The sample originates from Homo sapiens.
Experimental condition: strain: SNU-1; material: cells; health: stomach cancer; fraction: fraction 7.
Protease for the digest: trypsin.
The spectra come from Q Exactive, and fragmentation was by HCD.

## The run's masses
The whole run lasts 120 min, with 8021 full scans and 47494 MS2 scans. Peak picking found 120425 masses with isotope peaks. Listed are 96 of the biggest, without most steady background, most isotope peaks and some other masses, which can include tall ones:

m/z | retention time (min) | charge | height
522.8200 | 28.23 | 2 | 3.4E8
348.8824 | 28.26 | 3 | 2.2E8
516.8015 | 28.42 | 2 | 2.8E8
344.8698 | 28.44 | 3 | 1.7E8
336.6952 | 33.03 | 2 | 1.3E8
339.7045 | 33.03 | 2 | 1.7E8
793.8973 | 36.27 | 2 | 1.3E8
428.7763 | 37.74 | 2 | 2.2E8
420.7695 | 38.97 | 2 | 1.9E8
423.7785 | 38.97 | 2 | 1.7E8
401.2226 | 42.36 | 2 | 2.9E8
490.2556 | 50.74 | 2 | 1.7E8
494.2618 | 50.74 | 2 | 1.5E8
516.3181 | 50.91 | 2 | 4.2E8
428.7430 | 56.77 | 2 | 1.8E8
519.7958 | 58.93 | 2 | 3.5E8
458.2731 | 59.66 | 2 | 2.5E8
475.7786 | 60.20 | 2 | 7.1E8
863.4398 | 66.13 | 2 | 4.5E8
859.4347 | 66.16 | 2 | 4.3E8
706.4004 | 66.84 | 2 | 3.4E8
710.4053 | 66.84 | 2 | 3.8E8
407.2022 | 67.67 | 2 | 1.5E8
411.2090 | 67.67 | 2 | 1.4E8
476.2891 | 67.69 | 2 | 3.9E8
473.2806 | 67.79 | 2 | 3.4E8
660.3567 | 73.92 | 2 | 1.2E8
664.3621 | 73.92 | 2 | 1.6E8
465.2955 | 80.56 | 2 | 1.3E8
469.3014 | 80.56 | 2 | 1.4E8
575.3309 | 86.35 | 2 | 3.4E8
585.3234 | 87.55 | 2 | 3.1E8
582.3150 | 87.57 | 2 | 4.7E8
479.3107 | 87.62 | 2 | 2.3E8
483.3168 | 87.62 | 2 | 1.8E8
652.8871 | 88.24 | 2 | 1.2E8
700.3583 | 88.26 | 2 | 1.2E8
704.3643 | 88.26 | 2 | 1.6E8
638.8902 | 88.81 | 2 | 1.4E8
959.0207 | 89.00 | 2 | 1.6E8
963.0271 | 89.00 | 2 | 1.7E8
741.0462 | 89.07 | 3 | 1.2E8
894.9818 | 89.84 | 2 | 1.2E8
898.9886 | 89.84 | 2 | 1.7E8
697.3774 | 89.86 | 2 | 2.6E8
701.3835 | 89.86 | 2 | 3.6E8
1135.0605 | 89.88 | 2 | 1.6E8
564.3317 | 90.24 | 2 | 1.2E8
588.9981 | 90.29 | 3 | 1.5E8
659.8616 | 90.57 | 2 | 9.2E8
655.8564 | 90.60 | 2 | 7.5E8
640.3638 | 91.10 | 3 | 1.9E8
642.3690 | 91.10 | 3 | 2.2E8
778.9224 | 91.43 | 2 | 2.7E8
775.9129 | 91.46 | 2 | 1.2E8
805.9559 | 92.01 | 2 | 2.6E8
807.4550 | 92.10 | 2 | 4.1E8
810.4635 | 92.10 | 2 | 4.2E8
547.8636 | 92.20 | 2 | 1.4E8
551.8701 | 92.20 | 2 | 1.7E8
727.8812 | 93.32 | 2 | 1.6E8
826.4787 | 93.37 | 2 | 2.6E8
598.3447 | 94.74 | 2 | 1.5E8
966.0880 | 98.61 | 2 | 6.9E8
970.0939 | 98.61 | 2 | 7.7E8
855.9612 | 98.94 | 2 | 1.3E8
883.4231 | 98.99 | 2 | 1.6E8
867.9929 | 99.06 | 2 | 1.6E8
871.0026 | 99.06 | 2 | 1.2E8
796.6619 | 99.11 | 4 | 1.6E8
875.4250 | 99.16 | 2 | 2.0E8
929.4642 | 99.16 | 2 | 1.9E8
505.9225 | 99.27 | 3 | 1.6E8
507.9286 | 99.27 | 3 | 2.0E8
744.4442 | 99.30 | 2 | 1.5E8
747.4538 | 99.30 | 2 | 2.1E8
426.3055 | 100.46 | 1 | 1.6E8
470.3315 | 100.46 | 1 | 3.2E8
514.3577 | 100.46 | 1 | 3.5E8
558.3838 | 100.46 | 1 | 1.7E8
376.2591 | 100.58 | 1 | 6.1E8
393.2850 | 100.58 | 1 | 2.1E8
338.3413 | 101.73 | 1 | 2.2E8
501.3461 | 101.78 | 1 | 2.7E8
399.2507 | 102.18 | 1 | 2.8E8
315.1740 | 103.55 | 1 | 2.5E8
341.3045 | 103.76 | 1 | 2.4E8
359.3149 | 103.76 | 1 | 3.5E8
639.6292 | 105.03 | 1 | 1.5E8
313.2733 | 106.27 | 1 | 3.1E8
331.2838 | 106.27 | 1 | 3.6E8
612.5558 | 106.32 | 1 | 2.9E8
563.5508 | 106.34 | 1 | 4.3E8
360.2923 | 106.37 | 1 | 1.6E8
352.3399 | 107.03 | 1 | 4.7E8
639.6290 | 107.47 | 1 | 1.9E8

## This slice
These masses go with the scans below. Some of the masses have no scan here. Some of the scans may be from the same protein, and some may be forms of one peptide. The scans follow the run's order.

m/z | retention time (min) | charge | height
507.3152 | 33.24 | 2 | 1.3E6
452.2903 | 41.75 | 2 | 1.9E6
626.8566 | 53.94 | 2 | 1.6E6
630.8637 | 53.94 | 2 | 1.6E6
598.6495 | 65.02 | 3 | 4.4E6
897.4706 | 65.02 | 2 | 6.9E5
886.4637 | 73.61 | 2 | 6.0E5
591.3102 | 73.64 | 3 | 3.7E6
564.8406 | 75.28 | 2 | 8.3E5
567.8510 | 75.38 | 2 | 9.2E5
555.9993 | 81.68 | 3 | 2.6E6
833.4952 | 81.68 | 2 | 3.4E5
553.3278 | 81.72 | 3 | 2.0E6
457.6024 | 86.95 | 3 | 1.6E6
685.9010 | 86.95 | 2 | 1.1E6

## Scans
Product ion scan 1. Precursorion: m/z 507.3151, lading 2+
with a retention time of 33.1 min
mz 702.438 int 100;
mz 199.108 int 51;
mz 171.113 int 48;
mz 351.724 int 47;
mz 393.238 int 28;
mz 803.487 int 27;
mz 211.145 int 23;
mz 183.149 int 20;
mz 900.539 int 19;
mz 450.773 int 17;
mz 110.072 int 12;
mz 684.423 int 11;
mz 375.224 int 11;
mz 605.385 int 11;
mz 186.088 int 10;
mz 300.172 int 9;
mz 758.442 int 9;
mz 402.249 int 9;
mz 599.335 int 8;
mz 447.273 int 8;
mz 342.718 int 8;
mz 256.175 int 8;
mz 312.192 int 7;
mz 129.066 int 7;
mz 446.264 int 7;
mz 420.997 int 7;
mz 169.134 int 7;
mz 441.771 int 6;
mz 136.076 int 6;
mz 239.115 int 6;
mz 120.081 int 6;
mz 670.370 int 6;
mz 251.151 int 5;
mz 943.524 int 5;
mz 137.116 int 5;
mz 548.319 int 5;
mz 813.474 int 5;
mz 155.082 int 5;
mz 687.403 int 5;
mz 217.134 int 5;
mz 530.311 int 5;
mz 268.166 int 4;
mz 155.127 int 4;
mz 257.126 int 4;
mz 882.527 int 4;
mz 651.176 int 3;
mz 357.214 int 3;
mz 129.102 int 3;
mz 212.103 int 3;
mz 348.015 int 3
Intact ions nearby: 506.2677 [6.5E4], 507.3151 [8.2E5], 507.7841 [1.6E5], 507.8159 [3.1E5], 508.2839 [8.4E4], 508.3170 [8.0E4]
Matched peaks: 155.127 y1 +K[Label:13C(6)15N(2)], 256.175 y2 +T, 393.238 y3 +H, 605.385 y5 +VI, 702.438 y6 +P, 351.724 y6(2+), 803.487 y7 +T, 402.249 y7(2+), 900.539 y8 +P, 450.773 y8(2+), 211.145 b2 +IP, 312.192 b3 +T, 137.116 y1-H2O, 375.224 y3-H2O, 684.423 y6-H2O, 342.718 y6-H2O(2+), 882.527 y8-H2O, 441.771 y8-H2O(2+), 183.149 a2, 171.113 PT-CO internal, 199.108 PT internal, 239.115 HT internal, 251.151 IH internal, 447.273 PVIH internal, 548.319 PVIHT internal, 110.072 immonium H
Suggested sequence: IPTPVIHTK[Label:13C(6)15N(2)]
Estimated confidence: 0.99

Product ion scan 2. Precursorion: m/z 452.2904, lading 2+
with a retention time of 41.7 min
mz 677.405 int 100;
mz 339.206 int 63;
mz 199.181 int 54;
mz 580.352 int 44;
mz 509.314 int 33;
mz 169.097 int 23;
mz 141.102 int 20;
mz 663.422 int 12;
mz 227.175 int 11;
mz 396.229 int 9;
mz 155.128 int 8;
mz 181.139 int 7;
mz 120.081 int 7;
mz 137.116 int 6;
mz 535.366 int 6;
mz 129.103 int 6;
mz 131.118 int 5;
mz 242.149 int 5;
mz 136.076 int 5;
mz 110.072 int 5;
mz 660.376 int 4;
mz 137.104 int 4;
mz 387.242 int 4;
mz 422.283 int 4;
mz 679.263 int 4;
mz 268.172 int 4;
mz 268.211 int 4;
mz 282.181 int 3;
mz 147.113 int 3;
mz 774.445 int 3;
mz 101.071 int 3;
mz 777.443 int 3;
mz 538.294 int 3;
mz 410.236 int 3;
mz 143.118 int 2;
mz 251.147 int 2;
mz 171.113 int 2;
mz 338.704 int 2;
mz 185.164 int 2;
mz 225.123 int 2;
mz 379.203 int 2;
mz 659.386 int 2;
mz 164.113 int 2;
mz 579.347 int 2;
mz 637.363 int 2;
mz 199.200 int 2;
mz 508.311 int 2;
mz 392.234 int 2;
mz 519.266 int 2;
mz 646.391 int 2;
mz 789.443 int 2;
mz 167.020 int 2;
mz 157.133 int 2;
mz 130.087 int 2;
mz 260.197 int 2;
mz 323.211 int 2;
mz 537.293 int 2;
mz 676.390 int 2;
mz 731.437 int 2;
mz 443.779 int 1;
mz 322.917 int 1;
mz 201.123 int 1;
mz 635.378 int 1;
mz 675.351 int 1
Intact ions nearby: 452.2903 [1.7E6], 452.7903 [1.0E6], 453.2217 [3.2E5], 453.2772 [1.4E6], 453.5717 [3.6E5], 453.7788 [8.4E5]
Matched peaks: 181.139 y1 +R[Label:13C(6)], 268.172 y2 +S, 396.229 y3 +Q, 509.314 y4 +L, 580.352 y5 +A, 677.405 y6 +P, 339.206 y6(2+), 227.175 b2 +II, 164.113 y1-NH3, 251.147 y2-NH3, 379.203 y3-NH3, 660.376 y6-NH3, 199.181 a2, 443.779 p-NH3(2+), 141.102 PA-CO internal, 169.097 PA internal, 242.149 LQ internal, 282.181 IPA internal, 101.071 immonium Q
Suggested sequence: IIPALQSR[Label:13C(6)]
Estimated confidence: 0.99

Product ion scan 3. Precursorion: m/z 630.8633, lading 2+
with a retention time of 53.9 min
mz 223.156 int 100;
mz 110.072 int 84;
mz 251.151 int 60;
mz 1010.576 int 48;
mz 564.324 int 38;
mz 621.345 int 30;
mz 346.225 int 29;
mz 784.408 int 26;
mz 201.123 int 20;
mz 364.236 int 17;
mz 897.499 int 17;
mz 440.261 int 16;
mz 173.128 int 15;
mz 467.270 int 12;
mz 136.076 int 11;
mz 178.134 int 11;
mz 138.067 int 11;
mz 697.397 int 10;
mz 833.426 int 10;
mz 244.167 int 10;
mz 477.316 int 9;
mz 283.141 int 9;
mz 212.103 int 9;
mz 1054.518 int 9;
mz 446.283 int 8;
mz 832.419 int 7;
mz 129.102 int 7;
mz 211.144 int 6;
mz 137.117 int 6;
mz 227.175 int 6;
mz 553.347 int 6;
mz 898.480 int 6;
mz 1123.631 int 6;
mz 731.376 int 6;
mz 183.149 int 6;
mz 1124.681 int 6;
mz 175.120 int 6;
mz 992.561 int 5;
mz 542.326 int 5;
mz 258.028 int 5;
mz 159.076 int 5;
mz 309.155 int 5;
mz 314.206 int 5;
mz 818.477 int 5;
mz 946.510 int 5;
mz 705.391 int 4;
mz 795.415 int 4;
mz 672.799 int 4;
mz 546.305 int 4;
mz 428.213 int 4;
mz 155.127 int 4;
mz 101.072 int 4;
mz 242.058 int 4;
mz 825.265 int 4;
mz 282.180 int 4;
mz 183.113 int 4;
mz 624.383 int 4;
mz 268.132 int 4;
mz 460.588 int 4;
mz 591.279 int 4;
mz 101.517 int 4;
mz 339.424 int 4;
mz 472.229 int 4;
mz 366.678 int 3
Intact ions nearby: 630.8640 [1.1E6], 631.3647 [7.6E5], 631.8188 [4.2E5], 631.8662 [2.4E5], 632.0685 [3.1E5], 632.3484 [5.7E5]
Matched peaks: 155.127 y1 +K[Label:13C(6)15N(2)], 467.270 y5, 564.324 y6 +P, 621.345 y7 +G, 784.408 y8 +Y, 897.499 y9 +L, 1010.576 y10 +L, 251.151 b2 +HL, 364.236 b3 +L, 477.316 b4 +L, 697.397 b6 +YG, 137.117 y1-H2O, 992.561 y10-H2O, 346.225 b3-H2O, 223.156 a2, 159.076 GT internal, 227.175 LL internal, 309.155 GPPG internal, 110.072 immonium H, 136.076 immonium Y
Suggested sequence: HLLLYGPPGTGK[Label:13C(6)15N(2)]
Estimated confidence: 0.95

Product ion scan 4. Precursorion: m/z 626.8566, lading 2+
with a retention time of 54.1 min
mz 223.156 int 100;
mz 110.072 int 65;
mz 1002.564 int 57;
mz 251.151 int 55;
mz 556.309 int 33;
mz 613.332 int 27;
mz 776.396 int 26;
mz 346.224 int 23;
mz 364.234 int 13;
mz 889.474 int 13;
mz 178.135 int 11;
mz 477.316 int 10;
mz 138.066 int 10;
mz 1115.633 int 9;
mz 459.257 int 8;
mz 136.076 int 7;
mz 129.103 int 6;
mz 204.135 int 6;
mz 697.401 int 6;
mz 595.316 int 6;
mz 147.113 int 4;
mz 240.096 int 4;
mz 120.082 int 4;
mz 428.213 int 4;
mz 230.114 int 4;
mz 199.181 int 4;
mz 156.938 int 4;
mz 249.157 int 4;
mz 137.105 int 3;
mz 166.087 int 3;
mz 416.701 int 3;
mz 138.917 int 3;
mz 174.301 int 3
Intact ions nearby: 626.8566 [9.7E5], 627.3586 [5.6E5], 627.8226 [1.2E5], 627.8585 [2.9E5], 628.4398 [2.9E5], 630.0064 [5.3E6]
Relative to scan 3, this peptide measures about 8.01 Da lighter. Recurring here: scan 3's b2, b3, b4 and b6. Shifted by that mass: scan 3's y1 to 147.113, y5 to 459.257, y6 to 556.309, y7 to 613.332, y8 to 776.396.
Matched peaks: 147.113 y1 +K, 204.135 y2 +G, 459.257 y5 +PGT, 556.309 y6 +P, 613.332 y7 +G, 776.396 y8 +Y, 889.474 y9 +L, 1002.564 y10 +L, 251.151 b2 +HL, 364.234 b3 +L, 477.316 b4 +L, 697.401 b6 +YG, 129.103 y1-H2O, 595.316 y7-H2O, 346.224 b3-H2O, 223.156 a2, 110.072 immonium H, 136.076 immonium Y
Suggested sequence: HLLLYGPPGTGK
Estimated confidence: 0.80
Alternative assignments: HILLYGPPGTGK (confidence 0.15)
The sequence fits with Ile and with Leu.

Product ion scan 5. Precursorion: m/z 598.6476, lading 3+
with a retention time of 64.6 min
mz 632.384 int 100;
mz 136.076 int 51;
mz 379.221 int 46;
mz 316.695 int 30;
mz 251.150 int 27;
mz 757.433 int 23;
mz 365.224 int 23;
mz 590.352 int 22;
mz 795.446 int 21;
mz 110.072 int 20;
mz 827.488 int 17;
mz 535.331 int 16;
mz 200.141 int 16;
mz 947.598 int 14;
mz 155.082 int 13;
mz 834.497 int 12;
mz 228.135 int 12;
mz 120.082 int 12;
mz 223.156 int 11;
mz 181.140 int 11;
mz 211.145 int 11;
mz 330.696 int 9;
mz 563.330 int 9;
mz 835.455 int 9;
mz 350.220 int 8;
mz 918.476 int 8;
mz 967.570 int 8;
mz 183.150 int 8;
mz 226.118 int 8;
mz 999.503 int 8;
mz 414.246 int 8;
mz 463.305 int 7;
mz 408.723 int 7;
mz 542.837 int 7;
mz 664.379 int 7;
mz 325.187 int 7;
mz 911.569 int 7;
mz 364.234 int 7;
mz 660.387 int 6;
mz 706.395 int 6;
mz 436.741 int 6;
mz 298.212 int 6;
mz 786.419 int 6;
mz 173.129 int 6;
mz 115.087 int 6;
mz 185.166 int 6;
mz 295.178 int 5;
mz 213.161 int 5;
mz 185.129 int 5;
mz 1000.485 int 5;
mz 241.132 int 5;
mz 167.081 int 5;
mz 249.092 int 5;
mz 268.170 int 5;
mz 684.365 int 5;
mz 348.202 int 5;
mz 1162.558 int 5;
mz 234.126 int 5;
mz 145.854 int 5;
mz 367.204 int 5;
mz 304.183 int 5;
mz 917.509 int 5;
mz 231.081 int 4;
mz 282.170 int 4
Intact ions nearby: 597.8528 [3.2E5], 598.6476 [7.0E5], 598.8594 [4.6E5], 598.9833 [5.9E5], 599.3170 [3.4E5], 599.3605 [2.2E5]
Matched peaks: 181.140 y1 +R[Label:13C(6)], 268.170 y2 +S, 365.224 y3 +P, 535.331 y5 +GL, 632.384 y6 +P, 316.695 y6(2+), 795.446 y7 +Y, 251.150 b2 +HI, 350.220 b3 +V, 463.305 b4 +L, 304.183 b6(2+) +SG, 664.379 b7 +G, 999.503 b10 +STM[Oxidation], 1162.558 b11 +Y, 348.202 y3-NH3, 295.178 b6-H2O(2+), 367.204 b8-H2O(2+), 223.156 a2, 155.082 PG internal, 183.150 LP-CO internal, 185.166 IV-CO internal, 211.145 LP internal, 213.161 IV internal, 231.081 TM[Oxidation]-H2O internal, 249.092 TM[Oxidation] internal, 110.072 immonium H, 136.076 immonium Y
Suggested sequence: HIVLSGGSTM[Oxidation]YPGLPSR[Label:13C(6)]
Estimated confidence: 0.99

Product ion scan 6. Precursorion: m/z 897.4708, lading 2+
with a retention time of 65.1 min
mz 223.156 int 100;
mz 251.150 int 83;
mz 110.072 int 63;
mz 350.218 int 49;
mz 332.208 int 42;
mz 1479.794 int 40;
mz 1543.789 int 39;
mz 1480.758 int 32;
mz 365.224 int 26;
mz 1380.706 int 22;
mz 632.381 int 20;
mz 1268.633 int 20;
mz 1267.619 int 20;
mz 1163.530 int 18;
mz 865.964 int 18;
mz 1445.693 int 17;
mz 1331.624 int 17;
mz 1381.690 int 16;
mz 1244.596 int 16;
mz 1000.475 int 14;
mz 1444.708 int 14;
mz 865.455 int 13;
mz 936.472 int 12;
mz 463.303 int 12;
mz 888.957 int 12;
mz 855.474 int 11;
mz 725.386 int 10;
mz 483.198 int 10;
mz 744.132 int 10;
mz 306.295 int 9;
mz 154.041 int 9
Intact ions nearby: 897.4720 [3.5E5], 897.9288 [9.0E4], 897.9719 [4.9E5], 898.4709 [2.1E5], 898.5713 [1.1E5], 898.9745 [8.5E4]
The same neutral mass as scan 5, in a different charge state. Shared peaks include scan 5's b2, b3, b4, y3 and y6.
Matched peaks: 365.224 y3 +PSR[Label:13C(6)], 632.381 y6 +PGL, 1244.596 y12, 1331.624 y13 +S, 1444.708 y14 +L, 1543.789 y15 +V, 251.150 b2 +HI, 350.218 b3 +V, 463.303 b4 +L, 1479.794 y15-CH4SO, 332.208 b3-H2O, 223.156 a2, 888.957 p-NH3(2+), 110.072 immonium H
Suggested sequence: HIVLSGGSTM[Oxidation]YPGLPSR[Label:13C(6)]
Estimated confidence: 0.90

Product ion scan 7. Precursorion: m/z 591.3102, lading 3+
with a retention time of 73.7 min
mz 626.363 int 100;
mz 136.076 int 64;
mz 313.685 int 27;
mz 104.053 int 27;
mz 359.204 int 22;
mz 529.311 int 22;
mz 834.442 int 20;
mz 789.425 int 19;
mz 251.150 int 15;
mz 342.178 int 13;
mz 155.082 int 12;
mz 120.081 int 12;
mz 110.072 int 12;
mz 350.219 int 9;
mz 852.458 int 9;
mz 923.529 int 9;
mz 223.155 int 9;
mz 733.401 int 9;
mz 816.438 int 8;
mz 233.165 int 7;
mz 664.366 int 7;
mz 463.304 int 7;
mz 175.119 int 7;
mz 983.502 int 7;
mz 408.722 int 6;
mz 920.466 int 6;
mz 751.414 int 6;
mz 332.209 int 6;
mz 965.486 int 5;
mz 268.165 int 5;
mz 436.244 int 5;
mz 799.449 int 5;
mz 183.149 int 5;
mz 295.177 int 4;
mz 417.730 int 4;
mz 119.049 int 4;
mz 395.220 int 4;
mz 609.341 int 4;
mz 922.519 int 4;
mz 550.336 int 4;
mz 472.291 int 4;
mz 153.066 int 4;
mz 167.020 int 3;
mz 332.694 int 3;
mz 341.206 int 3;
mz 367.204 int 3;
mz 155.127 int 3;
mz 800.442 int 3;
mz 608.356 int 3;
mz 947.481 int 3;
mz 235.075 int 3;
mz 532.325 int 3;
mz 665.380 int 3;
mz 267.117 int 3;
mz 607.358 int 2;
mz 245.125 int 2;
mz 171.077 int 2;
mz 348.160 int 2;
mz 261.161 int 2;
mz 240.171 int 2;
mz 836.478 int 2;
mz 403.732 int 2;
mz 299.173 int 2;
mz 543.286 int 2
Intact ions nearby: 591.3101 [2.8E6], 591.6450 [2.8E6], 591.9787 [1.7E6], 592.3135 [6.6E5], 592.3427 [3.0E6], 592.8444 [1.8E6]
Relative to scan 5, this peptide measures about 22.01 Da lighter. Recurring here: scan 5's b2, b3 and b4.
Matched peaks: 175.119 y1 +R, 359.204 y3 +PS, 472.291 y4 +L, 529.311 y5 +G, 626.363 y6 +P, 313.685 y6(2+), 789.425 y7 +Y, 395.220 y7(2+), 920.466 y8 +M, 251.150 b2 +HI, 350.219 b3 +V, 463.304 b4 +L, 550.336 b5 +S, 607.358 b6 +G, 332.694 b7(2+) +G, 751.414 b8 +S, 852.458 b9 +T, 983.502 b10 +M, 245.125 y2-NH3, 342.178 y3-NH3, 608.356 y6-H2O, 609.341 y6-NH3, 332.209 b3-H2O, 532.325 b5-H2O, 295.177 b6-H2O(2+), 733.401 b8-H2O, 367.204 b8-H2O(2+), 834.442 b9-H2O, 417.730 b9-H2O(2+), 965.486 b10-H2O, 223.155 a2, 155.082 PG internal, 268.165 PGL internal, 104.053 immonium M, 110.072 immonium H, 136.076 immonium Y
Suggested sequence: HIVLSGGSTMYPGLPSR
Estimated confidence: 0.99

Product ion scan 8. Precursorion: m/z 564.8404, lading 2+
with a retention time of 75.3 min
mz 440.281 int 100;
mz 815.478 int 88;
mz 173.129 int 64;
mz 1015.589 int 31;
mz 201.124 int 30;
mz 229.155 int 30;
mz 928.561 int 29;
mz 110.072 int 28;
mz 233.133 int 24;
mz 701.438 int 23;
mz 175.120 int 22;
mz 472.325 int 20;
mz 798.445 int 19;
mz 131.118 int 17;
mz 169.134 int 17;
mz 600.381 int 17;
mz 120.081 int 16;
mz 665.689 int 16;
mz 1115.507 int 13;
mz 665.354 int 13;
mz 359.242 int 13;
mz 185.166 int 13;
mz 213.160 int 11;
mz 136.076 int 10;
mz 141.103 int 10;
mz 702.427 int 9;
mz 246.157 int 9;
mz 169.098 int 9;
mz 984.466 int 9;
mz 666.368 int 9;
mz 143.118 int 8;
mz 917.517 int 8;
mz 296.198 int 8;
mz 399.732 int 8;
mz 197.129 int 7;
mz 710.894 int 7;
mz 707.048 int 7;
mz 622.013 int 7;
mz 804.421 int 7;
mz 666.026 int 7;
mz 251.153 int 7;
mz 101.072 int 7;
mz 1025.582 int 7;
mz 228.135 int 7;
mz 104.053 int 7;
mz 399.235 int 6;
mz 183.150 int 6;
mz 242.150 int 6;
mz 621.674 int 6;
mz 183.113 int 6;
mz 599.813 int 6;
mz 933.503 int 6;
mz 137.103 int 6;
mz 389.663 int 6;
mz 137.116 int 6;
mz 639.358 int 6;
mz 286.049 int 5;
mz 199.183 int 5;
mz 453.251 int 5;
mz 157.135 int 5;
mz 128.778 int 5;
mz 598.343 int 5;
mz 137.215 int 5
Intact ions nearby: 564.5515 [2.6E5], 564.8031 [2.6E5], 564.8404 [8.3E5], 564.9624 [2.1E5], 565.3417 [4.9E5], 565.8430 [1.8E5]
Matched peaks: 175.120 y1 +R, 246.157 y2 +A, 359.242 y3 +L, 472.325 y4 +L, 600.381 y5 +Q, 701.438 y6 +T, 815.478 y7 +N, 928.561 y8 +I, 1015.589 y9 +S, 201.124 b2 +LS, 798.445 y7-NH3, 399.235 y7-H2O(2+), 399.732 y7-NH3(2+), 183.113 b2-H2O, 296.198 b3-H2O, 173.129 a2, 228.135 IN internal, 242.150 QL internal, 101.072 immonium Q
Suggested sequence: LSINTQLLAR
Estimated confidence: 0.99

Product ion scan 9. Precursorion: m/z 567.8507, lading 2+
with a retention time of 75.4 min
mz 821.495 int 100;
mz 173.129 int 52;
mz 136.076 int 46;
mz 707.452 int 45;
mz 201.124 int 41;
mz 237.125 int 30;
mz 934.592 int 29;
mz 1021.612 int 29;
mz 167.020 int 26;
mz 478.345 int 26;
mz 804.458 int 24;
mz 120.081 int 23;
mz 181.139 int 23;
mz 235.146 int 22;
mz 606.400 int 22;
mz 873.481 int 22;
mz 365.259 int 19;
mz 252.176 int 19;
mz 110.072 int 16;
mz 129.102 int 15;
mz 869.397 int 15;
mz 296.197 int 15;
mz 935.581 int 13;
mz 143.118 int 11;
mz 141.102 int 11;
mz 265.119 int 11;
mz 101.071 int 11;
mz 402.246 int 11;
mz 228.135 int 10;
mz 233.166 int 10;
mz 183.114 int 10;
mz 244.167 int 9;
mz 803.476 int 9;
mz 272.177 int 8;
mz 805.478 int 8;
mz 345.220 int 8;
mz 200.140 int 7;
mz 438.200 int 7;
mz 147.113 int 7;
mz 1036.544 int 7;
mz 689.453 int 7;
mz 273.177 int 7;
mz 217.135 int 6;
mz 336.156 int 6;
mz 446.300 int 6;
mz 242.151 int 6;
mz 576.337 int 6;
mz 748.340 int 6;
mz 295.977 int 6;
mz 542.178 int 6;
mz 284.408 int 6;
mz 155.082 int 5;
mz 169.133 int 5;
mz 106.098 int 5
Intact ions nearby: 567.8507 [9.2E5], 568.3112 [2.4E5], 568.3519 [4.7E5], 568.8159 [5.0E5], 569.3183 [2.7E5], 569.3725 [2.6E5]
Compared with scan 8, the neutral mass is about 6.02 Da heavier. The peaks in common include scan 8's b2. Shifted by that mass: that scan's y1 to 181.139, y2 to 252.176, y3 to 365.259, y4 to 478.345, y5 to 606.400.
Matched peaks: 181.139 y1 +R[Label:13C(6)], 252.176 y2 +A, 365.259 y3 +L, 478.345 y4 +L, 606.400 y5 +Q, 707.452 y6 +T, 821.495 y7 +N, 1021.612 y9 +SI, 201.124 b2 +LS, 402.246 y7-H2O(2+), 183.114 b2-H2O, 296.197 b3-H2O, 173.129 a2, 200.140 IN-CO internal, 228.135 IN internal, 242.151 QL internal, 101.071 immonium Q
Suggested sequence: LSINTQLLAR[Label:13C(6)]
Estimated confidence: 0.99

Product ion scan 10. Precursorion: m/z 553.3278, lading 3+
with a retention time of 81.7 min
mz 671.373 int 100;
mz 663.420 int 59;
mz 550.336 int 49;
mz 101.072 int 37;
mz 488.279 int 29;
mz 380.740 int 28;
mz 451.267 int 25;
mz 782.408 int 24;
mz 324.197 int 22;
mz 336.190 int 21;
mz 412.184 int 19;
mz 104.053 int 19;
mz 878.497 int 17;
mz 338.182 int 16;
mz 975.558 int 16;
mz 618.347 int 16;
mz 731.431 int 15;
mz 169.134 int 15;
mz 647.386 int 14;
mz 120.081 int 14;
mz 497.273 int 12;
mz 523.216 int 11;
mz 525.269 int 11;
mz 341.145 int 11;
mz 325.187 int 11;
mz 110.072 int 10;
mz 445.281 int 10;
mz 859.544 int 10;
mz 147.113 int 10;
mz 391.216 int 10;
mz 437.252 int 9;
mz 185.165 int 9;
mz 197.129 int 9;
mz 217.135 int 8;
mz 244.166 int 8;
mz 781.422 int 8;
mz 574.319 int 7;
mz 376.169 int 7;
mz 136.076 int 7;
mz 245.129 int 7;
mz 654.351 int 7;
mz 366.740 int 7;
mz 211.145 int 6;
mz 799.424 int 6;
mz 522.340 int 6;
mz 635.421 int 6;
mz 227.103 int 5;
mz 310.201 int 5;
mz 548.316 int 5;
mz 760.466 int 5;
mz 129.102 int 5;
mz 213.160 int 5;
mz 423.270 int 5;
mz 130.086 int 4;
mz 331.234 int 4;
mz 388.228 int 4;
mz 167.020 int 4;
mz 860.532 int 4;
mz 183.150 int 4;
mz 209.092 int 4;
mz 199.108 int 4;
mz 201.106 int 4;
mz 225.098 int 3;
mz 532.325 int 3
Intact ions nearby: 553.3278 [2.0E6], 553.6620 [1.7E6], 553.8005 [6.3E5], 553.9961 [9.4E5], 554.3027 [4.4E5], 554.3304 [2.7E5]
Matched peaks: 147.113 y1 +K, 331.234 y3 +AL, 445.281 y4 +N, 574.319 y5 +E, 671.373 y6 +P, 336.190 y6(2+), 799.424 y7 +Q, 338.182 b3 +ISH, 451.267 b4 +L, 550.336 b5 +V, 663.420 b6 +L, 760.466 b7 +P, 380.740 b7(2+), 859.544 b8 +V, 129.102 y1-H2O, 130.086 y1-NH3, 654.351 y6-NH3, 781.422 y7-H2O, 782.408 y7-NH3, 391.216 y7-H2O(2+), 217.135 b4-H2O(2+), 532.325 b5-H2O, 423.270 a4, 522.340 a5, 635.421 a6, 169.134 PV-CO internal, 183.150 LP-CO internal, 185.165 LV-CO internal, 197.129 PV internal, 199.108 PE-CO internal, 209.092 PE-H2O internal, 211.145 LP internal, 213.160 LV internal, 225.098 SH internal, 227.103 PE internal, 325.187 PVQ internal, 341.145 PEN internal, 412.184 PENA internal, 437.252 SHLV internal, 525.269 PENAL internal, 101.072 immonium Q, 110.072 immonium H
Suggested sequence: ISHLVLPVQPENALK
Estimated confidence: 0.99
Apparently also in the isolation window: MPFLSISSPK (2+), giving 244.166 y2, 376.169 b3, 618.347 y6, 731.431 y7, 878.497 y8, 975.558 y9

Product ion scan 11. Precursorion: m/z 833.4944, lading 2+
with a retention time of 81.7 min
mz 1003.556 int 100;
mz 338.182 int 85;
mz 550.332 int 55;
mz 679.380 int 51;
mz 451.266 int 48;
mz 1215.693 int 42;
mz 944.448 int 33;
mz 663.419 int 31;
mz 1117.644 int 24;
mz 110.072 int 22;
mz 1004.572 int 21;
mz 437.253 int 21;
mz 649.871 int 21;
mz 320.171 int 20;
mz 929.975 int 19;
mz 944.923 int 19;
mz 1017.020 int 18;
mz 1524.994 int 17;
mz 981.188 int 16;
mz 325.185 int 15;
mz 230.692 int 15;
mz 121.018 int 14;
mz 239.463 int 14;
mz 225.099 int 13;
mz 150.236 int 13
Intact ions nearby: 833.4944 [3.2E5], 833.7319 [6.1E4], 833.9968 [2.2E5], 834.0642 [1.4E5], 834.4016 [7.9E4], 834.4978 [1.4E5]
Relative to scan 10, this peptide measures about 8.01 Da heavier. Recurring here: that scan's b3, b4, b5 and b6. Moved by the same mass: that scan's y6 to 679.380.
Matched peaks: 679.380 y6, 1003.556 y9 +PVQ, 338.182 b3 +ISH, 451.266 b4 +L, 550.332 b5 +V, 663.419 b6 +L, 320.171 b3-H2O, 225.099 SH internal, 325.185 PVQ internal, 437.253 SHLV internal, 110.072 immonium H
Suggested sequence: ISHLVLPVQPENALK[Label:13C(6)15N(2)]
Estimated confidence: 0.90

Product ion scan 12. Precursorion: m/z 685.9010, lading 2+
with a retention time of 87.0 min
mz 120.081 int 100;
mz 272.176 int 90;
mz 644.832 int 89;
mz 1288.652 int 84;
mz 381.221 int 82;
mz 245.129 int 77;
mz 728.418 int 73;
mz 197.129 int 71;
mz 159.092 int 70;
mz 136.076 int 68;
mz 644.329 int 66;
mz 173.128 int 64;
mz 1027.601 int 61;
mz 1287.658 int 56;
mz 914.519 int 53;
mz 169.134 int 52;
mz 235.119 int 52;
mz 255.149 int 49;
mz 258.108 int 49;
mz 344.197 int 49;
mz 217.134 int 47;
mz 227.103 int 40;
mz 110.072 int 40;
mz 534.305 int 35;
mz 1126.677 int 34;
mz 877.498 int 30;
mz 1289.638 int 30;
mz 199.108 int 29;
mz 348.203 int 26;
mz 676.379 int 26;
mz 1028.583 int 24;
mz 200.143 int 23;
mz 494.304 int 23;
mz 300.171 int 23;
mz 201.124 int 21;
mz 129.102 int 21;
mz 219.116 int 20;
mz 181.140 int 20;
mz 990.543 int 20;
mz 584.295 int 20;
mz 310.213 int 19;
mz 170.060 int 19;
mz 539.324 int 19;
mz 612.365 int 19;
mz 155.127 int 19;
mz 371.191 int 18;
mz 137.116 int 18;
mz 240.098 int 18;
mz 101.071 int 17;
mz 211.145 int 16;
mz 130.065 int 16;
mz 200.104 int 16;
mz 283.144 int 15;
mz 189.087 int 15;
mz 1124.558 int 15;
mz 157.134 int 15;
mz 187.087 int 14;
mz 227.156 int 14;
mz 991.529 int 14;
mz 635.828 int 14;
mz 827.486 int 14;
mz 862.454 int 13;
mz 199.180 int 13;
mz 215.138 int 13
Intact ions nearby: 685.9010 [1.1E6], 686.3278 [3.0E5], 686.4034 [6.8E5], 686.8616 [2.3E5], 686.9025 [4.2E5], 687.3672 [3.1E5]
Matched peaks: 155.127 y1 +K[Label:13C(6)15N(2)], 381.221 y3 +PE, 494.304 y4 +L, 728.418 y6 +PH, 827.486 y7 +V, 914.519 y8 +S, 1027.601 y9 +I, 1126.677 y10 +V, 612.365 y11(2+) +P, 245.129 b2 +FP, 344.197 b3 +V, 877.498 b8, 137.116 y1-H2O, 217.134 a2, 310.213 PVI internal, 348.203 PHL internal, 110.072 immonium H, 120.081 immonium F
Suggested sequence: FPVISVPHLPEK[Label:13C(6)15N(2)]
Estimated confidence: 0.99

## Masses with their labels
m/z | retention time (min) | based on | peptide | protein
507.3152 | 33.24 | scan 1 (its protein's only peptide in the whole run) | IPTPVIHTK[Label:13C(6)15N(2)] | CKMT1A (rests on one peptide)
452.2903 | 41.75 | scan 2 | IIPALQSR[Label:13C(6)] | RFC5
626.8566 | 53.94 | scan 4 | HLLLYGPPGTGK (I or L uncertain) | RFC5 (or a close relative)
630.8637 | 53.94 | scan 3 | HLLLYGPPGTGK[Label:13C(6)15N(2)] | RFC5 (or a close relative)
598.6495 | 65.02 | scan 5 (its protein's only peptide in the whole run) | HIVLSGGSTM[Oxidation]YPGLPSR[Label:13C(6)] | ACTR2 (rests on one peptide)
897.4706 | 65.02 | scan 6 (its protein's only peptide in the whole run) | HIVLSGGSTM[Oxidation]YPGLPSR[Label:13C(6)] | ACTR2 (rests on one peptide)
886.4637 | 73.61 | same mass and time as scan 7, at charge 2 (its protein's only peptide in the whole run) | HIVLSGGSTMYPGLPSR | ACTR2 (rests on one peptide)
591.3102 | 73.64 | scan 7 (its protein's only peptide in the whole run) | HIVLSGGSTMYPGLPSR | ACTR2 (rests on one peptide)
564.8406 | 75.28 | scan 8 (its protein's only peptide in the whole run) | LSINTQLLAR | DIMT1 (rests on one peptide)
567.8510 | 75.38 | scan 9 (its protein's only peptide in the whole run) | LSINTQLLAR[Label:13C(6)] | DIMT1 (rests on one peptide)
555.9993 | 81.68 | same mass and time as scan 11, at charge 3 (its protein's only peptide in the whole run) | ISHLVLPVQPENALK[Label:13C(6)15N(2)] | TOR1AIP1 (rests on one peptide)
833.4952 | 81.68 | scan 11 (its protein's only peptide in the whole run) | ISHLVLPVQPENALK[Label:13C(6)15N(2)] | TOR1AIP1 (rests on one peptide)
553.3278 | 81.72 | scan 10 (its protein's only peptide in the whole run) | ISHLVLPVQPENALK | TOR1AIP1 (rests on one peptide)
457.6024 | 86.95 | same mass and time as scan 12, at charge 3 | FPVISVPHLPEK[Label:13C(6)15N(2)] | SNX18
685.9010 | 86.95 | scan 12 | FPVISVPHLPEK[Label:13C(6)15N(2)] | SNX18

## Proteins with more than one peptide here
- Scans 2, 3 and 4: 2 peptides of Replication factor C subunit 5 (RFC5, P40937). These scans cover residues 55-66 and 161-168 of its 340 residues. 1 of the peptides could also come from a close relative.